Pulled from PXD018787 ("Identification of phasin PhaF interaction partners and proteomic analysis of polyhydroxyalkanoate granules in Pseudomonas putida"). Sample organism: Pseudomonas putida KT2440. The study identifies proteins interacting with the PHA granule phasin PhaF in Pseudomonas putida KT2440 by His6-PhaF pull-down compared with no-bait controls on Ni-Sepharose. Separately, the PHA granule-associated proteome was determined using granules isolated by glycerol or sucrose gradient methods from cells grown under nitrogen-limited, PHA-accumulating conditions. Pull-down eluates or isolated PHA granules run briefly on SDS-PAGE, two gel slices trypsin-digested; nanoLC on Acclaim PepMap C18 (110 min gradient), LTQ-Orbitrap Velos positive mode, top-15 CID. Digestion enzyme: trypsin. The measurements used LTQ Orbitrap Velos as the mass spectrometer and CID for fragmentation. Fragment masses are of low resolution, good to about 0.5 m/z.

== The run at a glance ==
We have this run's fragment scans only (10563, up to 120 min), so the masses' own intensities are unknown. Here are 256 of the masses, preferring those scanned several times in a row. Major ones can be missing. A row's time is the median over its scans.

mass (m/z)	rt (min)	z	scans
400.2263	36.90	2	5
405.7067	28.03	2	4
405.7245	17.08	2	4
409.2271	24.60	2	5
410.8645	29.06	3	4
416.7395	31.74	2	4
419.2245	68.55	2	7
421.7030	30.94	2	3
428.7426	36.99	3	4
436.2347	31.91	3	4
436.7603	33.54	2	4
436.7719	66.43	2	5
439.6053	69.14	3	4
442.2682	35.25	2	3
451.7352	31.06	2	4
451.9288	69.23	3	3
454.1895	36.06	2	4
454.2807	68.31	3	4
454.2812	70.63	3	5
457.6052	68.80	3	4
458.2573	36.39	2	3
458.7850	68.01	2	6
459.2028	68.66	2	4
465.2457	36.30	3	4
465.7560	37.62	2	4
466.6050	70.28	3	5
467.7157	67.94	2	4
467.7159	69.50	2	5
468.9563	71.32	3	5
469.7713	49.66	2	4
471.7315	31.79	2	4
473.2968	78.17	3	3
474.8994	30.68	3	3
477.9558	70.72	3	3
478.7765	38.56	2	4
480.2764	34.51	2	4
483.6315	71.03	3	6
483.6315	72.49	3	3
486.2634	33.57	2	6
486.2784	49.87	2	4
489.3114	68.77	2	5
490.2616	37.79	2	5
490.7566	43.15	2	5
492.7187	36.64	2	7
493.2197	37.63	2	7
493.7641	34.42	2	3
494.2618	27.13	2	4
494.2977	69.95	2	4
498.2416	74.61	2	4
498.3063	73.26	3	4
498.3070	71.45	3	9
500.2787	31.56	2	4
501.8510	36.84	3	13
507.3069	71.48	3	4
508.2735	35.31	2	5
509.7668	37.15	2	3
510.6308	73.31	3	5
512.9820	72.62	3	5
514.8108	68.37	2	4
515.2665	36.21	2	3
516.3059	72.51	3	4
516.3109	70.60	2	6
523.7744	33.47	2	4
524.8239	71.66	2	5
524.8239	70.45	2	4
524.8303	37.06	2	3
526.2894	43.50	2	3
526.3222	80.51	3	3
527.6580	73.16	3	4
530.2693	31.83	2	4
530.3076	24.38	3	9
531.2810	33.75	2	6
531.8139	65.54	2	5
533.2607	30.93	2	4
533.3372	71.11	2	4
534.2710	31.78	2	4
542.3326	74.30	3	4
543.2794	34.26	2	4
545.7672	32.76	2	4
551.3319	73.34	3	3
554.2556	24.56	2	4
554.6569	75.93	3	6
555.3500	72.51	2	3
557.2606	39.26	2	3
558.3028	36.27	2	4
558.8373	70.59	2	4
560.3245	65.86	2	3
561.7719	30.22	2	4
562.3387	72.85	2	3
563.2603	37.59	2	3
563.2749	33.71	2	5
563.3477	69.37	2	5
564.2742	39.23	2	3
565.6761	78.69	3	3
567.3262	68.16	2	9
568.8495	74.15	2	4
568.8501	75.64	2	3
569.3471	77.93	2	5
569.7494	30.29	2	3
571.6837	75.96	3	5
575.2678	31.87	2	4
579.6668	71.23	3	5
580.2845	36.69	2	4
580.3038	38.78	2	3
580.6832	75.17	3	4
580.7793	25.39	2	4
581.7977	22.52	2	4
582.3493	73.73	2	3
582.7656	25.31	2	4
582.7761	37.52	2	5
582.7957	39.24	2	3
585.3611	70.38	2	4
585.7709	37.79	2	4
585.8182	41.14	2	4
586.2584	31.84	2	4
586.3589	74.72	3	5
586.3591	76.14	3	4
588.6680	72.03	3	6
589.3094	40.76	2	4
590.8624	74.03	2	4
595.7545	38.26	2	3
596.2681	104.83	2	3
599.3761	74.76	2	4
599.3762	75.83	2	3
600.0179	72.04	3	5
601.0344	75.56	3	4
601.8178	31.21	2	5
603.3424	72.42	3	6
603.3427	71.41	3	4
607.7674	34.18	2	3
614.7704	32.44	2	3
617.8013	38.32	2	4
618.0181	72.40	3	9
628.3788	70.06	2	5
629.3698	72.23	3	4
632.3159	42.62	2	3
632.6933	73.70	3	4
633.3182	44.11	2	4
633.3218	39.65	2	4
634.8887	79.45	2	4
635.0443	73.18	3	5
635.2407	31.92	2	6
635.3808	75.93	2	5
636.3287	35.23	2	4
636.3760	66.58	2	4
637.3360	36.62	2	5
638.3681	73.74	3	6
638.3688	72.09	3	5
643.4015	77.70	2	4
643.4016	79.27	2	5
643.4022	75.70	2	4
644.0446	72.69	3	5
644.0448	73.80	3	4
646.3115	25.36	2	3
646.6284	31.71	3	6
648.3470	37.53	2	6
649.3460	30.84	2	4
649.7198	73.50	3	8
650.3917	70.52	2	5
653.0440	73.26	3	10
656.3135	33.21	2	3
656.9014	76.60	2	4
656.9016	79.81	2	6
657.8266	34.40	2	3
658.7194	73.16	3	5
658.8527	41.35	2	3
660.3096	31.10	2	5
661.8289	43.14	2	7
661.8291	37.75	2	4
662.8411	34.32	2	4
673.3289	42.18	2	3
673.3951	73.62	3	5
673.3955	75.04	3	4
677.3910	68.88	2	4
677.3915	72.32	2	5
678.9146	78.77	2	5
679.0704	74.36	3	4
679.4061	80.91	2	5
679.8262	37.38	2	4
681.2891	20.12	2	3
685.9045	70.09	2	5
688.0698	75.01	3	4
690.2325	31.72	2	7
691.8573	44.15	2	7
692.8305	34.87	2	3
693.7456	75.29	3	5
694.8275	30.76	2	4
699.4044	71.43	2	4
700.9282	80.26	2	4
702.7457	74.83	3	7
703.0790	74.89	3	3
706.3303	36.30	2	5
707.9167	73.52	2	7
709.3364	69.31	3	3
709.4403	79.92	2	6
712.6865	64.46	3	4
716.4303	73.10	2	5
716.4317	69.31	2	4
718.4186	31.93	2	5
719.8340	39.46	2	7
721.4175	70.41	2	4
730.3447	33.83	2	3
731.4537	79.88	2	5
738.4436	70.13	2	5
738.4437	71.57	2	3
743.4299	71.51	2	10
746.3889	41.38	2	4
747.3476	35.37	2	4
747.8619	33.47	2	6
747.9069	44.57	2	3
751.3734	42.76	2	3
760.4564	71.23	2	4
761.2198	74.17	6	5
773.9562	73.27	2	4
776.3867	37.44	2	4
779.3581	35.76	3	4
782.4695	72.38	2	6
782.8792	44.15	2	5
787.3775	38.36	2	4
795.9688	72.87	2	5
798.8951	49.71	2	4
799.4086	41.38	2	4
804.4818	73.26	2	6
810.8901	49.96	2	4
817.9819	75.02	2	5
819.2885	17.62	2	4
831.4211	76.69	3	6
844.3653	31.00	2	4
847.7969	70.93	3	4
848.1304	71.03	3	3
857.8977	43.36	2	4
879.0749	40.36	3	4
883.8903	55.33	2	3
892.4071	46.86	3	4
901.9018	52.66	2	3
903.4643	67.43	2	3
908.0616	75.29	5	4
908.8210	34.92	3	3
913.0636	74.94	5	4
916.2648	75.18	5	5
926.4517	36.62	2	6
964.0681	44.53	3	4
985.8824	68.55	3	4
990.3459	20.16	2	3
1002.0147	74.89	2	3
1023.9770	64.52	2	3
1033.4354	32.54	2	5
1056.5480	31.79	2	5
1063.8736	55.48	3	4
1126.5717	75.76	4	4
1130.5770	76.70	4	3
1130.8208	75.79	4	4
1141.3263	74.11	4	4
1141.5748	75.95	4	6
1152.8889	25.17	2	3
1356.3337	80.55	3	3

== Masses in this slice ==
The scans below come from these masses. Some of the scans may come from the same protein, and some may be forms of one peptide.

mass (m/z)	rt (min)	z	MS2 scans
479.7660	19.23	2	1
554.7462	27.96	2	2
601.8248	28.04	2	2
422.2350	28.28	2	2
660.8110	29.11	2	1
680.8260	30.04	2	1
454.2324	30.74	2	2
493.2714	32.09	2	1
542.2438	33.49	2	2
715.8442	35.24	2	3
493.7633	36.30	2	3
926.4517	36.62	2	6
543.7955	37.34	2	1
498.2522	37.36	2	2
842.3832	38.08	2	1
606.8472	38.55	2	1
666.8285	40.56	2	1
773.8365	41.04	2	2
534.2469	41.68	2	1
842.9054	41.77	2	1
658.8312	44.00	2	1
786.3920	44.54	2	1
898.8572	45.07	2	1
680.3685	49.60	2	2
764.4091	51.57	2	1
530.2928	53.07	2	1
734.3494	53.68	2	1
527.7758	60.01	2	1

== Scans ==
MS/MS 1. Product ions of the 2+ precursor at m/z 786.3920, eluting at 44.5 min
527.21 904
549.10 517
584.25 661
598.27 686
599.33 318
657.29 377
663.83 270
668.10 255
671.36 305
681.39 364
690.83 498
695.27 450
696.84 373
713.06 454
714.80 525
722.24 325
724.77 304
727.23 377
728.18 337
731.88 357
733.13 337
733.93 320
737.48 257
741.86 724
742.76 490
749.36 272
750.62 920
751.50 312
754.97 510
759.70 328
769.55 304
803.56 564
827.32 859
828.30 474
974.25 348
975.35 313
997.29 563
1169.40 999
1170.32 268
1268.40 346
Peak annotations:
mz,ion
527.21,y5
598.27,y6 +A
713.06,y7 +D
827.32,y8 +N
997.29,y10 +GI
1169.40,y12 +GD
1268.40,y13 +V
974.25,b10
599.33,y6 13C
828.30,y8 13C
1170.32,y12 13C
Proposed sequence: VGM(ox)VGDGINDAPALAR
Assignment confidence: probable, 90%
Also possible: none found

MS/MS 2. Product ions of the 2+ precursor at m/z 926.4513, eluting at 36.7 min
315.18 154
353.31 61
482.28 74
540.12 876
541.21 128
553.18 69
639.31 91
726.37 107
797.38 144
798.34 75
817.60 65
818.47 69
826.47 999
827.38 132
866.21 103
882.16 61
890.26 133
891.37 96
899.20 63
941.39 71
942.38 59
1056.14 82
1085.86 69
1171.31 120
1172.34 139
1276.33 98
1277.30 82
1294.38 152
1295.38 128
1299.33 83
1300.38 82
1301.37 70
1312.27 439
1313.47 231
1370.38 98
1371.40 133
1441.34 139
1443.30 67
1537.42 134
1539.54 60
Peak annotations:
mz,ion
315.18,y3 +PAK
540.12,y5 +PQ
639.31,y6 +V
726.37,y7 +S
797.38,y8 +A
941.39,y10 +GS
1056.14,y11 +D
1171.31,y12 +D
1299.33,y13 +Q
1370.38,y14 +A
1441.34,y15 +A
826.47,y17++ +PI
482.28,b5
553.18,b6 +A
1312.27,b14
1537.42,b16 +PQ
866.21,y9-H2O
1294.38,b14-H2O
541.21,y5 13C
798.34,y8 13C
1300.38,y13 13C
1313.47,b14 13C
Proposed sequence: AEPIAAQDDGSASVPQPAK
Assignment confidence: confident, 99%
Also possible: none found

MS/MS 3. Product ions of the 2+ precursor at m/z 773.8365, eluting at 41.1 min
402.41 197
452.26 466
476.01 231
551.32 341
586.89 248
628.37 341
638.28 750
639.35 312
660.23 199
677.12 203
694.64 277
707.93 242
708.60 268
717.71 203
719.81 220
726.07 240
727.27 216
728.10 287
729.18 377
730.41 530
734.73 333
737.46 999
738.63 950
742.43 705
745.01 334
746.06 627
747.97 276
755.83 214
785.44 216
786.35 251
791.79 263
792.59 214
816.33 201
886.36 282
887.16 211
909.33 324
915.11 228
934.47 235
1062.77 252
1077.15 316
Peak annotations:
mz,ion
452.26,y3 +YNR
551.32,y4 +V
638.28,y5 +S
785.44,y6 +F
886.36,y7 +T
476.01,b4
909.33,b8
639.35,y5 13C
Proposed sequence: (cam)-STDDGQTFSVYNR
Assignment confidence: unlikely, 30%
Also possible: STDD(cam)GQTFSVYNR - unlikely, 20%; STD(cam)DGQTFSVYNR - unlikely, 20%

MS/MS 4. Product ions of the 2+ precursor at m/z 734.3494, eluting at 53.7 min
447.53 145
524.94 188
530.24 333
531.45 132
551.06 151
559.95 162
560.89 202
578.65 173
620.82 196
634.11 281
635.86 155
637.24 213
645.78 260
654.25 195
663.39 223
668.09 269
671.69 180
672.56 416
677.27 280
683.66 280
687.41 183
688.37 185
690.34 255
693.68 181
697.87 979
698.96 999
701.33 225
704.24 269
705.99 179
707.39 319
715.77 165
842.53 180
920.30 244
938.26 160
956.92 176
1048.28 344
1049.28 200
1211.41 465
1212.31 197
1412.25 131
Peak annotations: no ion series assigned
Proposed sequence: no peptide assigned

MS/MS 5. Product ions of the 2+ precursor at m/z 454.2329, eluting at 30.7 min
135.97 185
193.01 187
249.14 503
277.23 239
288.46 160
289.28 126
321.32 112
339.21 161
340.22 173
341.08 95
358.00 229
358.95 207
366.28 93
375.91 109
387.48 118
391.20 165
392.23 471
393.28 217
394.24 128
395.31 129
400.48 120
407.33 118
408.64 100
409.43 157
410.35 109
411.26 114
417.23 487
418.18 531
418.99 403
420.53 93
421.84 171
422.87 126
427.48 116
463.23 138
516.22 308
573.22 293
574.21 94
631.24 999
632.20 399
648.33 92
Peak annotations:
mz,ion
417.23,y4
516.22,y5 +V
631.24,y6 +D
277.23,b2 +LY
392.23,b3 +D
249.14,a2
135.97,imm Y
632.20,y6 13C
Proposed sequence: LYDVQGGR
Assignment confidence: confident, 98%
Also possible: none found

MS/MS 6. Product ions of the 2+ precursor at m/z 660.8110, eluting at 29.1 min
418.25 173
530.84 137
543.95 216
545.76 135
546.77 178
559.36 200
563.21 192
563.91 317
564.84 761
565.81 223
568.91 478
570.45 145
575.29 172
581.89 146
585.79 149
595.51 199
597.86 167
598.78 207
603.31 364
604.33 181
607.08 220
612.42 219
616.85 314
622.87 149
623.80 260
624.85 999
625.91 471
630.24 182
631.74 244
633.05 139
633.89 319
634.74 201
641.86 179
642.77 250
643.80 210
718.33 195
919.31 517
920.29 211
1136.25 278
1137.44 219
Peak annotations:
mz,ion
418.25,y4
603.31,y6 +GQ
919.31,y9 +SND
1136.25,y11 +GC(cam)
568.91,y11++
718.33,y7 or b7
604.33,y6 13C
920.29,y9 13C
1137.44,y11 13C
Proposed sequence: AIGC(cam)SNDGQASLK
Assignment confidence: confident, 99%
Also possible: none found

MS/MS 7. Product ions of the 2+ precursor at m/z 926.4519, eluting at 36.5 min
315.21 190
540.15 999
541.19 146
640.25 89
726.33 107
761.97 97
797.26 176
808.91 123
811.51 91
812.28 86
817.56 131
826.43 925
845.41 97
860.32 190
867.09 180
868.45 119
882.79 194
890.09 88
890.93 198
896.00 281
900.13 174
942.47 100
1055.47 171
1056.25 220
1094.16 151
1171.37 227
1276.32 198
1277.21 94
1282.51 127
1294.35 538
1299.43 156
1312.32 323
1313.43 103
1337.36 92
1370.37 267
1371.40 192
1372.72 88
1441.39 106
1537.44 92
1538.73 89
Same precursor as scan 2 and at about the same time. Recurring here: that scan's y7, y8, y11, y12, y13, y14, y15 and y17++.
Peak annotations:
mz,ion
315.21,y3 +PAK
540.15,y5 +PQ
726.33,y7 +SV
797.26,y8 +A
1056.25,y11 +DGS
1171.37,y12 +D
1299.43,y13 +Q
1370.37,y14 +A
1441.39,y15 +A
826.43,y17++ +PI
890.93,y18++ +E
1055.47,b11
1312.32,b14 +ASV
1537.44,b16 +PQ
1282.51,y13-NH3
1294.35,b14-H2O
541.19,y5 13C
1313.43,b14 13C
1371.40,y14 13C
Proposed sequence: AEPIAAQDDGSASVPQPAK
Assignment confidence: confident, 99%
Also possible: none found

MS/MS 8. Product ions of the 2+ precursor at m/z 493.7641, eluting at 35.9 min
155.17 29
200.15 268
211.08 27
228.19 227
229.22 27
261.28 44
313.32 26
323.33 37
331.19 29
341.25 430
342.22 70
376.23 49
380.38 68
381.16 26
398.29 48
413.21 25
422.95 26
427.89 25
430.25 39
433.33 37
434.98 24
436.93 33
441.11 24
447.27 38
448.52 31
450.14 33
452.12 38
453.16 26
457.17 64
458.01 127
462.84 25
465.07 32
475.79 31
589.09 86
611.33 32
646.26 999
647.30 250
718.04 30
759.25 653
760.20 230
Peak annotations:
mz,ion
261.28,y3 +GGK
376.23,y4 +N(deam)
589.09,y6 +VN
646.26,y7 +G
759.25,y8 +I
228.19,b2 +NL
341.25,b3 +I
398.29,b4 +G
611.33,b6 +VN
211.08,b2-NH3
323.33,b3-H2O
200.15,a2
313.32,a3
647.30,y7 13C
760.20,y8 13C
Proposed sequence: NLIGVNN(deam)GGK
Assignment confidence: confident, 98%
Also possible: none found

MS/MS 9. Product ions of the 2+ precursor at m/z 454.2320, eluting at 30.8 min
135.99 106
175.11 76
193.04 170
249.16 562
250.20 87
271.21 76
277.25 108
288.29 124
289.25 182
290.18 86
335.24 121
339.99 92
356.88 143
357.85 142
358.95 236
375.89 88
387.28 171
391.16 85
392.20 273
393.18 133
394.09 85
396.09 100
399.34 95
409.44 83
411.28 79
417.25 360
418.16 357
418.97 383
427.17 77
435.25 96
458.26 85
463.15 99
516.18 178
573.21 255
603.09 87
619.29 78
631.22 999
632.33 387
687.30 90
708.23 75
Same precursor as scan 5 and at about the same time. Shared peaks include that scan's b2, b3, y4, y5 and y6.
Peak annotations:
mz,ion
175.11,y1 +R
289.25,y3 +GG
417.25,y4 +Q
516.18,y5 +V
631.22,y6 +D
277.25,b2 +LY
392.20,b3 +D
619.29,b5 +VQ
271.21,y3-H2O
249.16,a2
135.99,imm Y
632.33,y6 13C
Proposed sequence: LYDVQGGR
Assignment confidence: confident, 99%
Also possible: none found

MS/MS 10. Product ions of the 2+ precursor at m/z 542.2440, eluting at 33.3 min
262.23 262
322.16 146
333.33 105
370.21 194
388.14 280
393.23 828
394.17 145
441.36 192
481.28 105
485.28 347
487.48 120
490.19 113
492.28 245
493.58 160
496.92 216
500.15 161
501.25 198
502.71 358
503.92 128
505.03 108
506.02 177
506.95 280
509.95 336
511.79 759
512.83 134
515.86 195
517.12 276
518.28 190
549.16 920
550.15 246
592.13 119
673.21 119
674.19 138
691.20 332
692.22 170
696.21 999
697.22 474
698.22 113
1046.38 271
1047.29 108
Peak annotations:
mz,ion
322.16,y2 +M(ox)R
393.23,y3 +A
492.28,y4 +V
549.16,y5 +G
696.21,y6 +F
441.36,y8++ +GQ
388.14,b4
592.13,b6 +FG
691.20,b7 +V
370.21,b4-H2O
517.12,b5-H2O
673.21,b7-H2O
674.19,b7-NH3
394.17,y3 13C
550.15,y5 13C
692.22,b7 13C
697.22,y6 13C
Proposed sequence: DSGQFGVAM(ox)R
Assignment confidence: confident, 99%
Also possible: none found

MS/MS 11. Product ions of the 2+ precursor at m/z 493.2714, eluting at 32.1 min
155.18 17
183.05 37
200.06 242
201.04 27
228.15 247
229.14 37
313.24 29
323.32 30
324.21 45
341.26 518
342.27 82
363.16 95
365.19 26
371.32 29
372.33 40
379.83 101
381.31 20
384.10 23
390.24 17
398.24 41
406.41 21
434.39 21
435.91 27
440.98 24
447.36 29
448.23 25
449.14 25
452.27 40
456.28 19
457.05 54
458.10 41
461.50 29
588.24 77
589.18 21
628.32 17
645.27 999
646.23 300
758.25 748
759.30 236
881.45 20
Against scan 8, this peptide measures about 0.99 Da lighter. Recurring here: that scan's b2, b3 and b4.
Peak annotations:
mz,ion
588.24,y6
645.27,y7 +G
758.25,y8 +I
379.83,y8++
228.15,b2 +NL
341.26,b3 +I
398.24,b4 +G
628.32,y7-NH3
324.21,b3-NH3
200.06,a2
313.24,a3
589.18,y6 13C
646.23,y7 13C
759.30,y8 13C
Proposed sequence: NLIGVNNGGK
Assignment confidence: probable, 90%
Also possible: none found

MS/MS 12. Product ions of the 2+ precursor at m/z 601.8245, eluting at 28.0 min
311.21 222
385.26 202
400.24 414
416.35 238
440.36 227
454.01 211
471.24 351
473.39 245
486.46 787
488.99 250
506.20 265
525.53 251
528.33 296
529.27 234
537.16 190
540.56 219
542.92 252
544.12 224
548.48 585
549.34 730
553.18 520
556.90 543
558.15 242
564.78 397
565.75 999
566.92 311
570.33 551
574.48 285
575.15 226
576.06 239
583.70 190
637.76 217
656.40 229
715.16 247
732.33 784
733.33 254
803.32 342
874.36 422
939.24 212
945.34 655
Peak annotations:
mz,ion
732.33,y7
803.32,y8 +A
874.36,y9 +A
945.34,y10 +A
473.39,y10++
400.24,b4
471.24,b5 +A
528.33,b6 +G
656.40,b7 +Q
311.21,b3-H2O
733.33,y7 13C
Proposed sequence: (cam)-VTAAAGQSTLAR
Assignment confidence: likely, 70%
Also possible: none found

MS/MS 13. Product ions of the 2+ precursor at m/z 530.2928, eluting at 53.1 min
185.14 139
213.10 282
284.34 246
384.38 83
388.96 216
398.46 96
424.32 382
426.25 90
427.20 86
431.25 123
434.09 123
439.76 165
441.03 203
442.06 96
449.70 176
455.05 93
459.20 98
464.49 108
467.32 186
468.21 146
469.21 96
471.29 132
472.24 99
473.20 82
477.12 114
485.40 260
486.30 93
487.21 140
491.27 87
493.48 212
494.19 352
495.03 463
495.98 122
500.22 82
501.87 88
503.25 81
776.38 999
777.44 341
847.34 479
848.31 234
Peak annotations:
mz,ion
776.38,y6
847.34,y7 +A
424.32,y7++
213.10,b2 +VL
494.19,b5 +APL
185.14,a2
777.44,y6 13C
848.31,y7 13C
Proposed sequence: VLAPLFEDR
Assignment confidence: probable, 90%
Also possible: none found

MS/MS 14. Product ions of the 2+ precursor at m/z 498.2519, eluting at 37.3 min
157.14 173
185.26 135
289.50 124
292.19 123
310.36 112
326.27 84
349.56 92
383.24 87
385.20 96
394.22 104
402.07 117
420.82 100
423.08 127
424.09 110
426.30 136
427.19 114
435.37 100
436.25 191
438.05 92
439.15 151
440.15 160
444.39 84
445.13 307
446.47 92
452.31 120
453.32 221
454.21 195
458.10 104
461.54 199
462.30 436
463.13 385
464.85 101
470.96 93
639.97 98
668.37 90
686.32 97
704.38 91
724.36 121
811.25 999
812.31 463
Peak annotations:
mz,ion
310.36,y2 +YK
724.36,y6
811.25,y7 +S
185.26,b2 +AI
458.10,b5 +SGE
686.32,b7 +LD
292.19,y2-H2O
440.15,b5-H2O
668.37,b7-H2O
157.14,a2
812.31,y7 13C
Proposed sequence: AISGELDYK
Assignment confidence: confident, 99%
Also possible: none found

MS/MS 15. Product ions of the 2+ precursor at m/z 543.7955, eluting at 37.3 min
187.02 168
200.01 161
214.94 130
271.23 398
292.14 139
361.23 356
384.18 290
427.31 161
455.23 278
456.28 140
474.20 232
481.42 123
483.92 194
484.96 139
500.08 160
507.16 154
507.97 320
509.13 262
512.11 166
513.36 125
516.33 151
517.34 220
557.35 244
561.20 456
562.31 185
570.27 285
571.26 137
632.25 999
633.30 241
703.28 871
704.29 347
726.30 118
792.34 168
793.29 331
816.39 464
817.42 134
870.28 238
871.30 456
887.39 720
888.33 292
Peak annotations:
mz,ion
361.23,y3 +GER
474.20,y4 +L
561.20,y5 +S
632.25,y6 +A
703.28,y7 +A
816.39,y8 +L
887.39,y9 +A
200.01,b2 +AQ
271.23,b3 +A
384.18,b4 +L
455.23,b5 +A
726.30,b8 +ASL
562.31,y5 13C
633.30,y6 13C
704.29,y7 13C
817.42,y8 13C
888.33,y9 13C
Proposed sequence: AQALAASLGER
Assignment confidence: confident, 99%
Also possible: none found

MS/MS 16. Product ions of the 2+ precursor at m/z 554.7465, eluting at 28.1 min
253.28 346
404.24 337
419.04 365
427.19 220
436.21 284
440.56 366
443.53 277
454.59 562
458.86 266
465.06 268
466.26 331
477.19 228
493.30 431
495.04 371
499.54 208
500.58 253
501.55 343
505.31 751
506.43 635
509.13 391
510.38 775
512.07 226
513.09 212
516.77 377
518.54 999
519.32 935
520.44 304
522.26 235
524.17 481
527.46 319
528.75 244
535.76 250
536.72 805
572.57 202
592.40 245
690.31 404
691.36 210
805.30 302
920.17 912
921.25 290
Peak annotations:
mz,ion
404.24,y3 +WAK
505.31,y4 +T
690.31,y6 +GQ
805.30,y7 +N(deam)
920.17,y8 +D
419.04,b4
691.36,y6 13C
921.25,y8 13C
Proposed sequence: STDN(deam)GQTWAK
Assignment confidence: confident, 98%
Also possible: none found

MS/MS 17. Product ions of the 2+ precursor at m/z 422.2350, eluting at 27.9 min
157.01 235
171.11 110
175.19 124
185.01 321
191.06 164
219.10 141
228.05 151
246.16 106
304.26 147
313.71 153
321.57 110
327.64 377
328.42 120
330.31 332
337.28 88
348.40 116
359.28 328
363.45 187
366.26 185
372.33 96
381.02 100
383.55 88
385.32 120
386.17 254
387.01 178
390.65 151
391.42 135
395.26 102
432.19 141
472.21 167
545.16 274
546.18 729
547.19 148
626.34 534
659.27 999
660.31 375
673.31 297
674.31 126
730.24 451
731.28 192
Peak annotations:
mz,ion
175.19,y1 +R
432.19,y3 +QE
546.18,y4 +N
659.27,y5 +L
330.31,y5++
730.24,y6 +A
185.01,b2 +LA
395.26,b4-NH3
157.01,y1-H2O or a2
547.19,y4 13C
660.31,y5 13C
731.28,y6 13C
Proposed sequence: LALNQER
Assignment confidence: confident, 99%
Also possible: none found

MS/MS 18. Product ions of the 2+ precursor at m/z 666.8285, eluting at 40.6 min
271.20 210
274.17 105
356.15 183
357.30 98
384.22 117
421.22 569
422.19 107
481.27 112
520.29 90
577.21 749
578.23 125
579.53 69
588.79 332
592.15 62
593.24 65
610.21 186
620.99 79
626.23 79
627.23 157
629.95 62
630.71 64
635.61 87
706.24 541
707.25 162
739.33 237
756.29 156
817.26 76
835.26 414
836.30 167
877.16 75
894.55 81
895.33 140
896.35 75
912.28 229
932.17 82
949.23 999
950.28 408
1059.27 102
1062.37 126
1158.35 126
Peak annotations:
mz,ion
274.17,y2 +VR
421.22,y3 +M(ox)
520.29,y4 +V
577.21,y5 +G
706.24,y6 +E
835.26,y7 +E
949.23,y8 +N
1062.37,y9 +I
588.79,y10++ +N
271.20,b3 +GVN
384.22,b4 +I
627.23,b6 +NE
756.29,b7 +E
912.28,b9 +GV
1059.27,b10 +M(ox)
1158.35,b11 +V
817.26,y7-H2O
481.27,b5-NH3
610.21,b6-NH3
739.33,b7-NH3
895.33,b9-NH3
356.15,a4
422.19,y3 13C
578.23,y5 13C
707.25,y6 13C
836.30,y7 13C
896.35,b9-NH3 13C
950.28,y8 13C
Proposed sequence: GVNINEEGVM(ox)VR
Assignment confidence: confident, 99%
Also possible: none found

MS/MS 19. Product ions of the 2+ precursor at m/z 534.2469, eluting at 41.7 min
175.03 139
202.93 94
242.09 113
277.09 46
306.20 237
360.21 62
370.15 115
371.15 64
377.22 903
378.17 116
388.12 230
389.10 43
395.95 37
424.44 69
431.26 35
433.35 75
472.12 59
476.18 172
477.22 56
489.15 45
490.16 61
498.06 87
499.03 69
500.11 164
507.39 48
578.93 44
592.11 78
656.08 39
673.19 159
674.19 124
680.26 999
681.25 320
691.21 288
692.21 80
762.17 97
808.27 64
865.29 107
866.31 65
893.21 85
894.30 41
Against scan 10, this peptide measures about 15.99 Da lighter. Recurring here: that scan's b4, b6 and b7. Shifted by that mass, divided by the ion's charge: scan 10's y2 to 306.20, y3 to 377.22, y4 to 476.18, y6 to 680.26, y8++ to 433.35.
Peak annotations:
mz,ion
306.20,y2 +MR
377.22,y3 +A
476.18,y4 +V
680.26,y6 +FG
808.27,y7 +Q
865.29,y8 +G
433.35,y8++
202.93,b2 +DS
388.12,b4 +GQ
592.11,b6 +FG
691.21,b7 +V
762.17,b8 +A
893.21,b9 +M
242.09,b3-H2O
370.15,b4-H2O
673.19,b7-H2O
175.03,y1 or a2
378.17,y3 13C
389.10,b4 13C
477.22,y4 13C
681.25,y6 13C
692.21,b7 13C
866.31,y8 13C
894.30,b9 13C
Proposed sequence: DSGQFGVAMR
Assignment confidence: confident, 99%
Also possible: none found

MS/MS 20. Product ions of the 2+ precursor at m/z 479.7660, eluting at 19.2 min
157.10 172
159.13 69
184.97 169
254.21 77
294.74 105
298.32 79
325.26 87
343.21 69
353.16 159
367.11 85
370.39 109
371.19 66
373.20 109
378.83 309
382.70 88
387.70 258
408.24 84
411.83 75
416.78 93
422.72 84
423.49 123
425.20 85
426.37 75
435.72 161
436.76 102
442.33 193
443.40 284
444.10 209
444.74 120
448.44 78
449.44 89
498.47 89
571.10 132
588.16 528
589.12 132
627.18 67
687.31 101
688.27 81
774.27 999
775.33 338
Peak annotations:
mz,ion
588.16,y5
294.74,y5++
687.31,y6 +V
774.27,y7 +S
387.70,y7++
184.97,b2 +LA
627.18,b6
571.10,y5-NH3
378.83,y7-H2O++
254.21,b3-H2O
353.16,b4-H2O
157.10,a2
343.21,a4
589.12,y5 13C
775.33,y7 13C
Proposed sequence: LASVQQQGK
Assignment confidence: confident, 99%
Also possible: none found

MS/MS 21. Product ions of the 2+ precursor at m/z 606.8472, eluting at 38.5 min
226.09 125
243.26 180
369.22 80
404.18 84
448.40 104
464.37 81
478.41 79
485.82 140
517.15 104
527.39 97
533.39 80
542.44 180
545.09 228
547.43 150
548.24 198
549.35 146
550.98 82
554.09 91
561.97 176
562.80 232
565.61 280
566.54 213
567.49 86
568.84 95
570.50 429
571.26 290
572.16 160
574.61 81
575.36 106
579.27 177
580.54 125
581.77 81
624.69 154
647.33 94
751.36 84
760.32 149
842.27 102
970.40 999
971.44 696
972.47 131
Peak annotations:
mz,ion
548.24,y5
647.33,y6 +V
760.32,y7 +L
970.40,y9 +PL
485.82,y9++
243.26,b2 +NQ
226.09,b2-NH3
971.44,y9 13C
Proposed sequence: NQPLLVTATQK
Assignment confidence: confident, 99%
Also possible: none found

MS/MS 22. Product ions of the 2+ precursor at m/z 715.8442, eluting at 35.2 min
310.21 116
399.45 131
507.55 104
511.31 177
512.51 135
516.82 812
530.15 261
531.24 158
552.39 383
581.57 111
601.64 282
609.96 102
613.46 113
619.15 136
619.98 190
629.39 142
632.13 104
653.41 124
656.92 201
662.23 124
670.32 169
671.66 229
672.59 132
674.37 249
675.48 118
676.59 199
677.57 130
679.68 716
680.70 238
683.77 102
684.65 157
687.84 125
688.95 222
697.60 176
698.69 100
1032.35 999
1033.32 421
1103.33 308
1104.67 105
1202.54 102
Peak annotations:
mz,ion
530.15,y4
1032.35,y8
516.82,y8++
1103.33,y9 +A
552.39,y9++
1202.54,y10 +V
601.64,y10++
310.21,b3-H2O
1033.32,y8 13C
Proposed sequence: EVVAPYNQPEER
Assignment confidence: probable, 90%
Also possible: none found

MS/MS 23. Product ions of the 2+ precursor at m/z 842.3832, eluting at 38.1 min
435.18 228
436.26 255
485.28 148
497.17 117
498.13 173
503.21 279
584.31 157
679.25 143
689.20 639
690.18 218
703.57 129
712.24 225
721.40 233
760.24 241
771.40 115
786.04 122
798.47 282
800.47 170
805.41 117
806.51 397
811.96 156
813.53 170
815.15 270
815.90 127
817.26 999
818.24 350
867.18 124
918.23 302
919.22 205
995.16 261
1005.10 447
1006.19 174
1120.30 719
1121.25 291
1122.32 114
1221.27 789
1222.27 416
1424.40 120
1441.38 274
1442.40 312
Peak annotations:
mz,ion
689.20,y6
760.24,y7 +A
817.26,y8 +G
918.23,y9 +T
1005.10,y10 +S
1120.30,y11 +D
1221.27,y12 +T
1441.38,y14 +GY
721.40,y14++
786.04,y15++ +E
679.25,b6
867.18,b8 +ST
995.16,b10 +GA
1424.40,b14
712.24,y14-H2O++
503.21,y4 or y10++
690.18,y6 13C
818.24,y8 13C
919.22,y9 13C
1006.19,y10 13C
1121.25,y11 13C
1222.27,y12 13C
Proposed sequence: IEGYTDSTGAGEENLK
Assignment confidence: confident, 99%
Also possible: none found

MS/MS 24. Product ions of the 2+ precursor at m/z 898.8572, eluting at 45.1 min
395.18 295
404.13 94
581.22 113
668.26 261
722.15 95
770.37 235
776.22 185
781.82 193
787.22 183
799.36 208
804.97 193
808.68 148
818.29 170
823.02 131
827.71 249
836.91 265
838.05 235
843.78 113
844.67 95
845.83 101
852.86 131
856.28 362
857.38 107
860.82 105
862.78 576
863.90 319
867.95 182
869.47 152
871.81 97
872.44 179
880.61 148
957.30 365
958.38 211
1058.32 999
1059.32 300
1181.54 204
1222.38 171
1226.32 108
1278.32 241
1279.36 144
Peak annotations:
mz,ion
395.18,y3 +GYR
581.22,y4 +W
668.26,y5 +S
856.28,y7 +ST
957.30,y8 +T
1058.32,y9 +T
1278.32,y11 +GY
404.13,b3 +C(cam)EN
722.15,b6-NH3
823.02,b7-NH3
857.38,y7 13C
958.38,y8 13C
1059.32,y9 13C
1279.36,y11 13C
Proposed sequence: C(cam)ENDGYTTSTSWGYR
Assignment confidence: confident, 99%
Also possible: none found

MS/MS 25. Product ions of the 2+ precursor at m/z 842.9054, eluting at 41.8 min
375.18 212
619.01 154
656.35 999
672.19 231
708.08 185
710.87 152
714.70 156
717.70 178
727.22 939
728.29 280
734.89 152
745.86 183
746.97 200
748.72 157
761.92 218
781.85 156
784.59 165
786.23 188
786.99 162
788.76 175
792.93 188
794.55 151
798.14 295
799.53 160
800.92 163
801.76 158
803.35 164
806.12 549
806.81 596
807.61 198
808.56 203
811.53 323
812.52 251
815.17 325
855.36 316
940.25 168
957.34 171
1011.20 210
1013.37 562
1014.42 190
Peak annotations:
mz,ion
375.18,y3 +AER
656.35,y6 +PLA
727.22,y7 +A
855.36,y8 +Q
1013.37,y10 +GT
672.19,b6
940.25,b9-H2O
728.29,y7 13C
1014.42,y10 13C
Proposed sequence: AEDDQLGTQAPLAAER
Assignment confidence: probable, 90%
Also possible: none found

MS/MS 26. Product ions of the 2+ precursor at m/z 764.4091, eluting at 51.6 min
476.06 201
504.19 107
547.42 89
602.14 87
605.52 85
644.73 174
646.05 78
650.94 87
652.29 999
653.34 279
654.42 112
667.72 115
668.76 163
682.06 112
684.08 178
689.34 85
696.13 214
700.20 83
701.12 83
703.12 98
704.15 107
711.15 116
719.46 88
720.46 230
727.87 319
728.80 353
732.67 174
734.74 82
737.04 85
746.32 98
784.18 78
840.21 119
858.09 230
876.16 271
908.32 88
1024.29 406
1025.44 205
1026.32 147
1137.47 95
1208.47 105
Peak annotations:
mz,ion
652.29,y6
1024.29,y10
1137.47,y11 +I
1208.47,y12 +A
504.19,b5
876.16,b9
602.14,b6-NH3
858.09,b9-H2O
476.06,a5
653.34,y6 13C
1025.44,y10 13C
Proposed sequence: TAM(ox)AIN(deam)GSIPGPILR
Assignment confidence: possible, 50%
Also possible: none found

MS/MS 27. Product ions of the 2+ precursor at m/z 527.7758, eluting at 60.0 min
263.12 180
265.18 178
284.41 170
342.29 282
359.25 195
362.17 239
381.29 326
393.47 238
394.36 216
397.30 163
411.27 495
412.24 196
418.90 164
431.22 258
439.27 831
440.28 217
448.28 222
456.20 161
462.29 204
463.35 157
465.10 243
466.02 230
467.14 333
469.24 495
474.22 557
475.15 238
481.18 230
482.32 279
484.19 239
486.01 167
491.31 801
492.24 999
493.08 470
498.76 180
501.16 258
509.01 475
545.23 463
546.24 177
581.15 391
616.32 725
Peak annotations:
mz,ion
359.25,y3 +ALR
474.22,y4 +D
545.23,y5 +A
616.32,y6 +A
439.27,b4
581.15,b6 +AA
456.20,y4-H2O
492.24,b5-H2O
440.28,b4 13C
475.15,y4 13C
546.24,y5 13C
Proposed sequence: (pyro)-QLDVAADALR
Assignment confidence: probable, 90%
Also possible: none found

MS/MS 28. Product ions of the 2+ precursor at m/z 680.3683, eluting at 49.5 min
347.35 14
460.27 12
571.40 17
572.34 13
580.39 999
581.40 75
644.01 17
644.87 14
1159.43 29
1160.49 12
Peak annotations:
mz,ion
460.27,y4
1159.43,y11
580.39,y11++
1160.49,y11 13C
Proposed sequence: TVPGAAQQFLATR
Assignment confidence: probable, 90%
Also possible: none found

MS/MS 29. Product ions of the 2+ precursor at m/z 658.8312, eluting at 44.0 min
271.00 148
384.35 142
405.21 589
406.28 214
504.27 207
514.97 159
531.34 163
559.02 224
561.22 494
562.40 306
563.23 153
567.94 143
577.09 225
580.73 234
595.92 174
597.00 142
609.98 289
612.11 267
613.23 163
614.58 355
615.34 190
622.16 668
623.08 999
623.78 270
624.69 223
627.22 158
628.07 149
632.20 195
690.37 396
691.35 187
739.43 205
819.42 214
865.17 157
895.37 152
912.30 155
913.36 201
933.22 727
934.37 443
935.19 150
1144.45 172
Relative to scan 18, this peptide measures about 15.99 Da lighter. The peaks in common include that scan's b3, b4, b6 and b9. Shifted by that mass: scan 18's y3 to 405.21, y4 to 504.27, y5 to 561.22, y6 to 690.37, y7 to 819.42.
Peak annotations:
mz,ion
405.21,y3 +MVR
504.27,y4 +V
561.22,y5 +G
690.37,y6 +E
819.42,y7 +E
580.73,y10++ +NIN
271.00,b3 +GVN
384.35,b4 +I
627.22,b6 +NE
912.30,b9 +EGV
895.37,b9-NH3
406.28,y3 13C
691.35,y6 13C
Proposed sequence: GVNINEEGVMVR
Assignment confidence: confident, 99%
Also possible: none found

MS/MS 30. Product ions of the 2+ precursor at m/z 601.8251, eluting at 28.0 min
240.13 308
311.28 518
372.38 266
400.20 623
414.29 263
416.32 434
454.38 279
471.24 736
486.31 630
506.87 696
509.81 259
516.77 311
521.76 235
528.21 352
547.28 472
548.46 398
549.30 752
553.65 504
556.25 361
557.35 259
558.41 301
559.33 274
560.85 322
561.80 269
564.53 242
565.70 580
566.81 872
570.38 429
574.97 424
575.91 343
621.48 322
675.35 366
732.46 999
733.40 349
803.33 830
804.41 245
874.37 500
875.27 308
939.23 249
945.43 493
Peak annotations:
mz,ion
547.28,y5
675.35,y6 +Q
732.46,y7 +G
803.33,y8 +A
874.37,y9 +A
945.43,y10 +A
400.20,b4
471.24,b5 +A
528.21,b6 +G
240.13,b2-H2O
733.40,y7 13C
804.41,y8 13C
875.27,y9 13C
Proposed sequence: (cam)-VTAAAGQSTLAR
Assignment confidence: likely, 65%
Also possible: none found

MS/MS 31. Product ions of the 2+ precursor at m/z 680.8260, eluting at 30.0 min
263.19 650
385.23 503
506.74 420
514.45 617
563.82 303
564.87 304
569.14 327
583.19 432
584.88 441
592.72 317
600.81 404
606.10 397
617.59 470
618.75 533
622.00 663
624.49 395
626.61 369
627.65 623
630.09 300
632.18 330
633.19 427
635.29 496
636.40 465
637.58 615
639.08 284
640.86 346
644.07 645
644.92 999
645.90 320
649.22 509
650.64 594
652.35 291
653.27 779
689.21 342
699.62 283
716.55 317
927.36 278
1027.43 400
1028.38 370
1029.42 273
Peak annotations:
mz,ion
385.23,y3 +PLR
644.07,y6 +SAT
1027.43,y10
514.45,y10++
263.19,b2 +M(ox)D
630.09,b6
Proposed sequence: M(ox)DAPAQSSATPLR
Assignment confidence: probable, 90%
Also possible: none found

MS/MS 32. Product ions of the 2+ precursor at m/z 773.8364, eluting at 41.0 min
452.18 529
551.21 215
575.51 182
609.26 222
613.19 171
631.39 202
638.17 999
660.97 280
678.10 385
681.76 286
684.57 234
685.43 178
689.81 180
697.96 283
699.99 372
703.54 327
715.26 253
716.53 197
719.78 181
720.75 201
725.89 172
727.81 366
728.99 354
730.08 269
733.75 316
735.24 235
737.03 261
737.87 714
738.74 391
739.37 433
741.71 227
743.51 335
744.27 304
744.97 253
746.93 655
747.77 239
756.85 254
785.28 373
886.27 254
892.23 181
Peak annotations:
mz,ion
452.18,y3 +YNR
551.21,y4 +V
638.17,y5 +S
785.28,y6 +F
886.27,y7 +T
892.23,b8-NH3
Proposed sequence: STDD(cam)GQTFSVYNR
Assignment confidence: unlikely, 10%
Also possible: STD(cam)DGQTFSVYNR - unlikely, 10%; (cam)-STDDGQTFSVYNR - unlikely, 10%

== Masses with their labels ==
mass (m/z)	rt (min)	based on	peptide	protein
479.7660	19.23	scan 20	LASVQQQGK	OmpA family protein (Q88FA0)
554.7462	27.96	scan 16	STDN(deam)GQTWAK	BNR domain protein (Q88LB7)
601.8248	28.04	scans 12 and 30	(cam)-VTAAAGQSTLAR (uncertain)	cadA-III, if the peptide is right
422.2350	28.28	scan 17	LALNQER	OmpA family protein (Q88FA0)
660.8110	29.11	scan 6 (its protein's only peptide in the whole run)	AIGC(cam)SNDGQASLK	alaS (rests on one peptide)
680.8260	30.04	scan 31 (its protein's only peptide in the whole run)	M(ox)DAPAQSSATPLR	benE-I (rests on one peptide)
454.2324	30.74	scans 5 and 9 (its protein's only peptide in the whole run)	LYDVQGGR	ABC transporter, ATP-binding protein/permease protein (Q88EC4) (rests on one peptide)
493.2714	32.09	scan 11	NLIGVNNGGK	Adhesin (Q88PT3)
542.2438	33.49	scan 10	DSGQFGVAM(ox)R	Adhesin (Q88PT3)
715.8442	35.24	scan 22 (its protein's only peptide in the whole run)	EVVAPYNQPEER	envZ (rests on one peptide)
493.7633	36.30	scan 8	NLIGVNN(deam)GGK	Adhesin (Q88PT3)
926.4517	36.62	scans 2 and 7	AEPIAAQDDGSASVPQPAK	cadA-III
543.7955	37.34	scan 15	AQALAASLGER	cadA-III
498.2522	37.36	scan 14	AISGELDYK	fadB
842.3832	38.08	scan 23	IEGYTDSTGAGEENLK	OmpA family protein (Q88FA0)
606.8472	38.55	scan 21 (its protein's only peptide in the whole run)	NQPLLVTATQK	urtC (rests on one peptide)
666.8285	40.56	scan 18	GVNINEEGVM(ox)VR	Adhesin (Q88PT3)
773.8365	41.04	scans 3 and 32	(cam)-STDDGQTFSVYNR (only a guess)	BNR domain protein (Q88LB7), if the peptide is right
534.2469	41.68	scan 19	DSGQFGVAMR	Adhesin (Q88PT3)
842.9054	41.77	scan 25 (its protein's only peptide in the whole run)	AEDDQLGTQAPLAAER	Uncharacterized protein (Q88E84) (rests on one peptide)
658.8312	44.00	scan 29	GVNINEEGVMVR	Adhesin (Q88PT3)
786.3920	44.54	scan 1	VGM(ox)VGDGINDAPALAR	cadA-III
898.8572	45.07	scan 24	C(cam)ENDGYTTSTSWGYR	Adhesin (Q88PT3)
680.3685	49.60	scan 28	TVPGAAQQFLATR	Adhesin (Q88PT3)
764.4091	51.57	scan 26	TAM(ox)AIN(deam)GSIPGPILR (uncertain)	copA-II, if the peptide is right
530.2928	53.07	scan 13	VLAPLFEDR	cadA-III
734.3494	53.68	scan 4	unlabelled	-
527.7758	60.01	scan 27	(pyro)-QLDVAADALR	ettA

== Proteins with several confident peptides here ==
- Scans 1, 2, 7, 13 and 15: 4 peptides of P-type Zn(2+) transporter (cadA-III, Q88CP1). These scans cover residues 115-133, 464-483 and 641-656 of its 750 residues. Scans 12 and 30 may belong here too.
- Scans 8, 10, 11, 18, 19, 24, 28 and 29: 5 peptides of Adhesin (PP_0765, Q88PT3). These scans cover residues 59-68, 263-287, 296-305 and 527-541 of its 628 residues.
- Scans 17, 20 and 23: 3 peptides of OmpA family protein (PP_4198, Q88FA0). These scans cover residues 98-104, 124-132 and 191-206 of its 270 residues.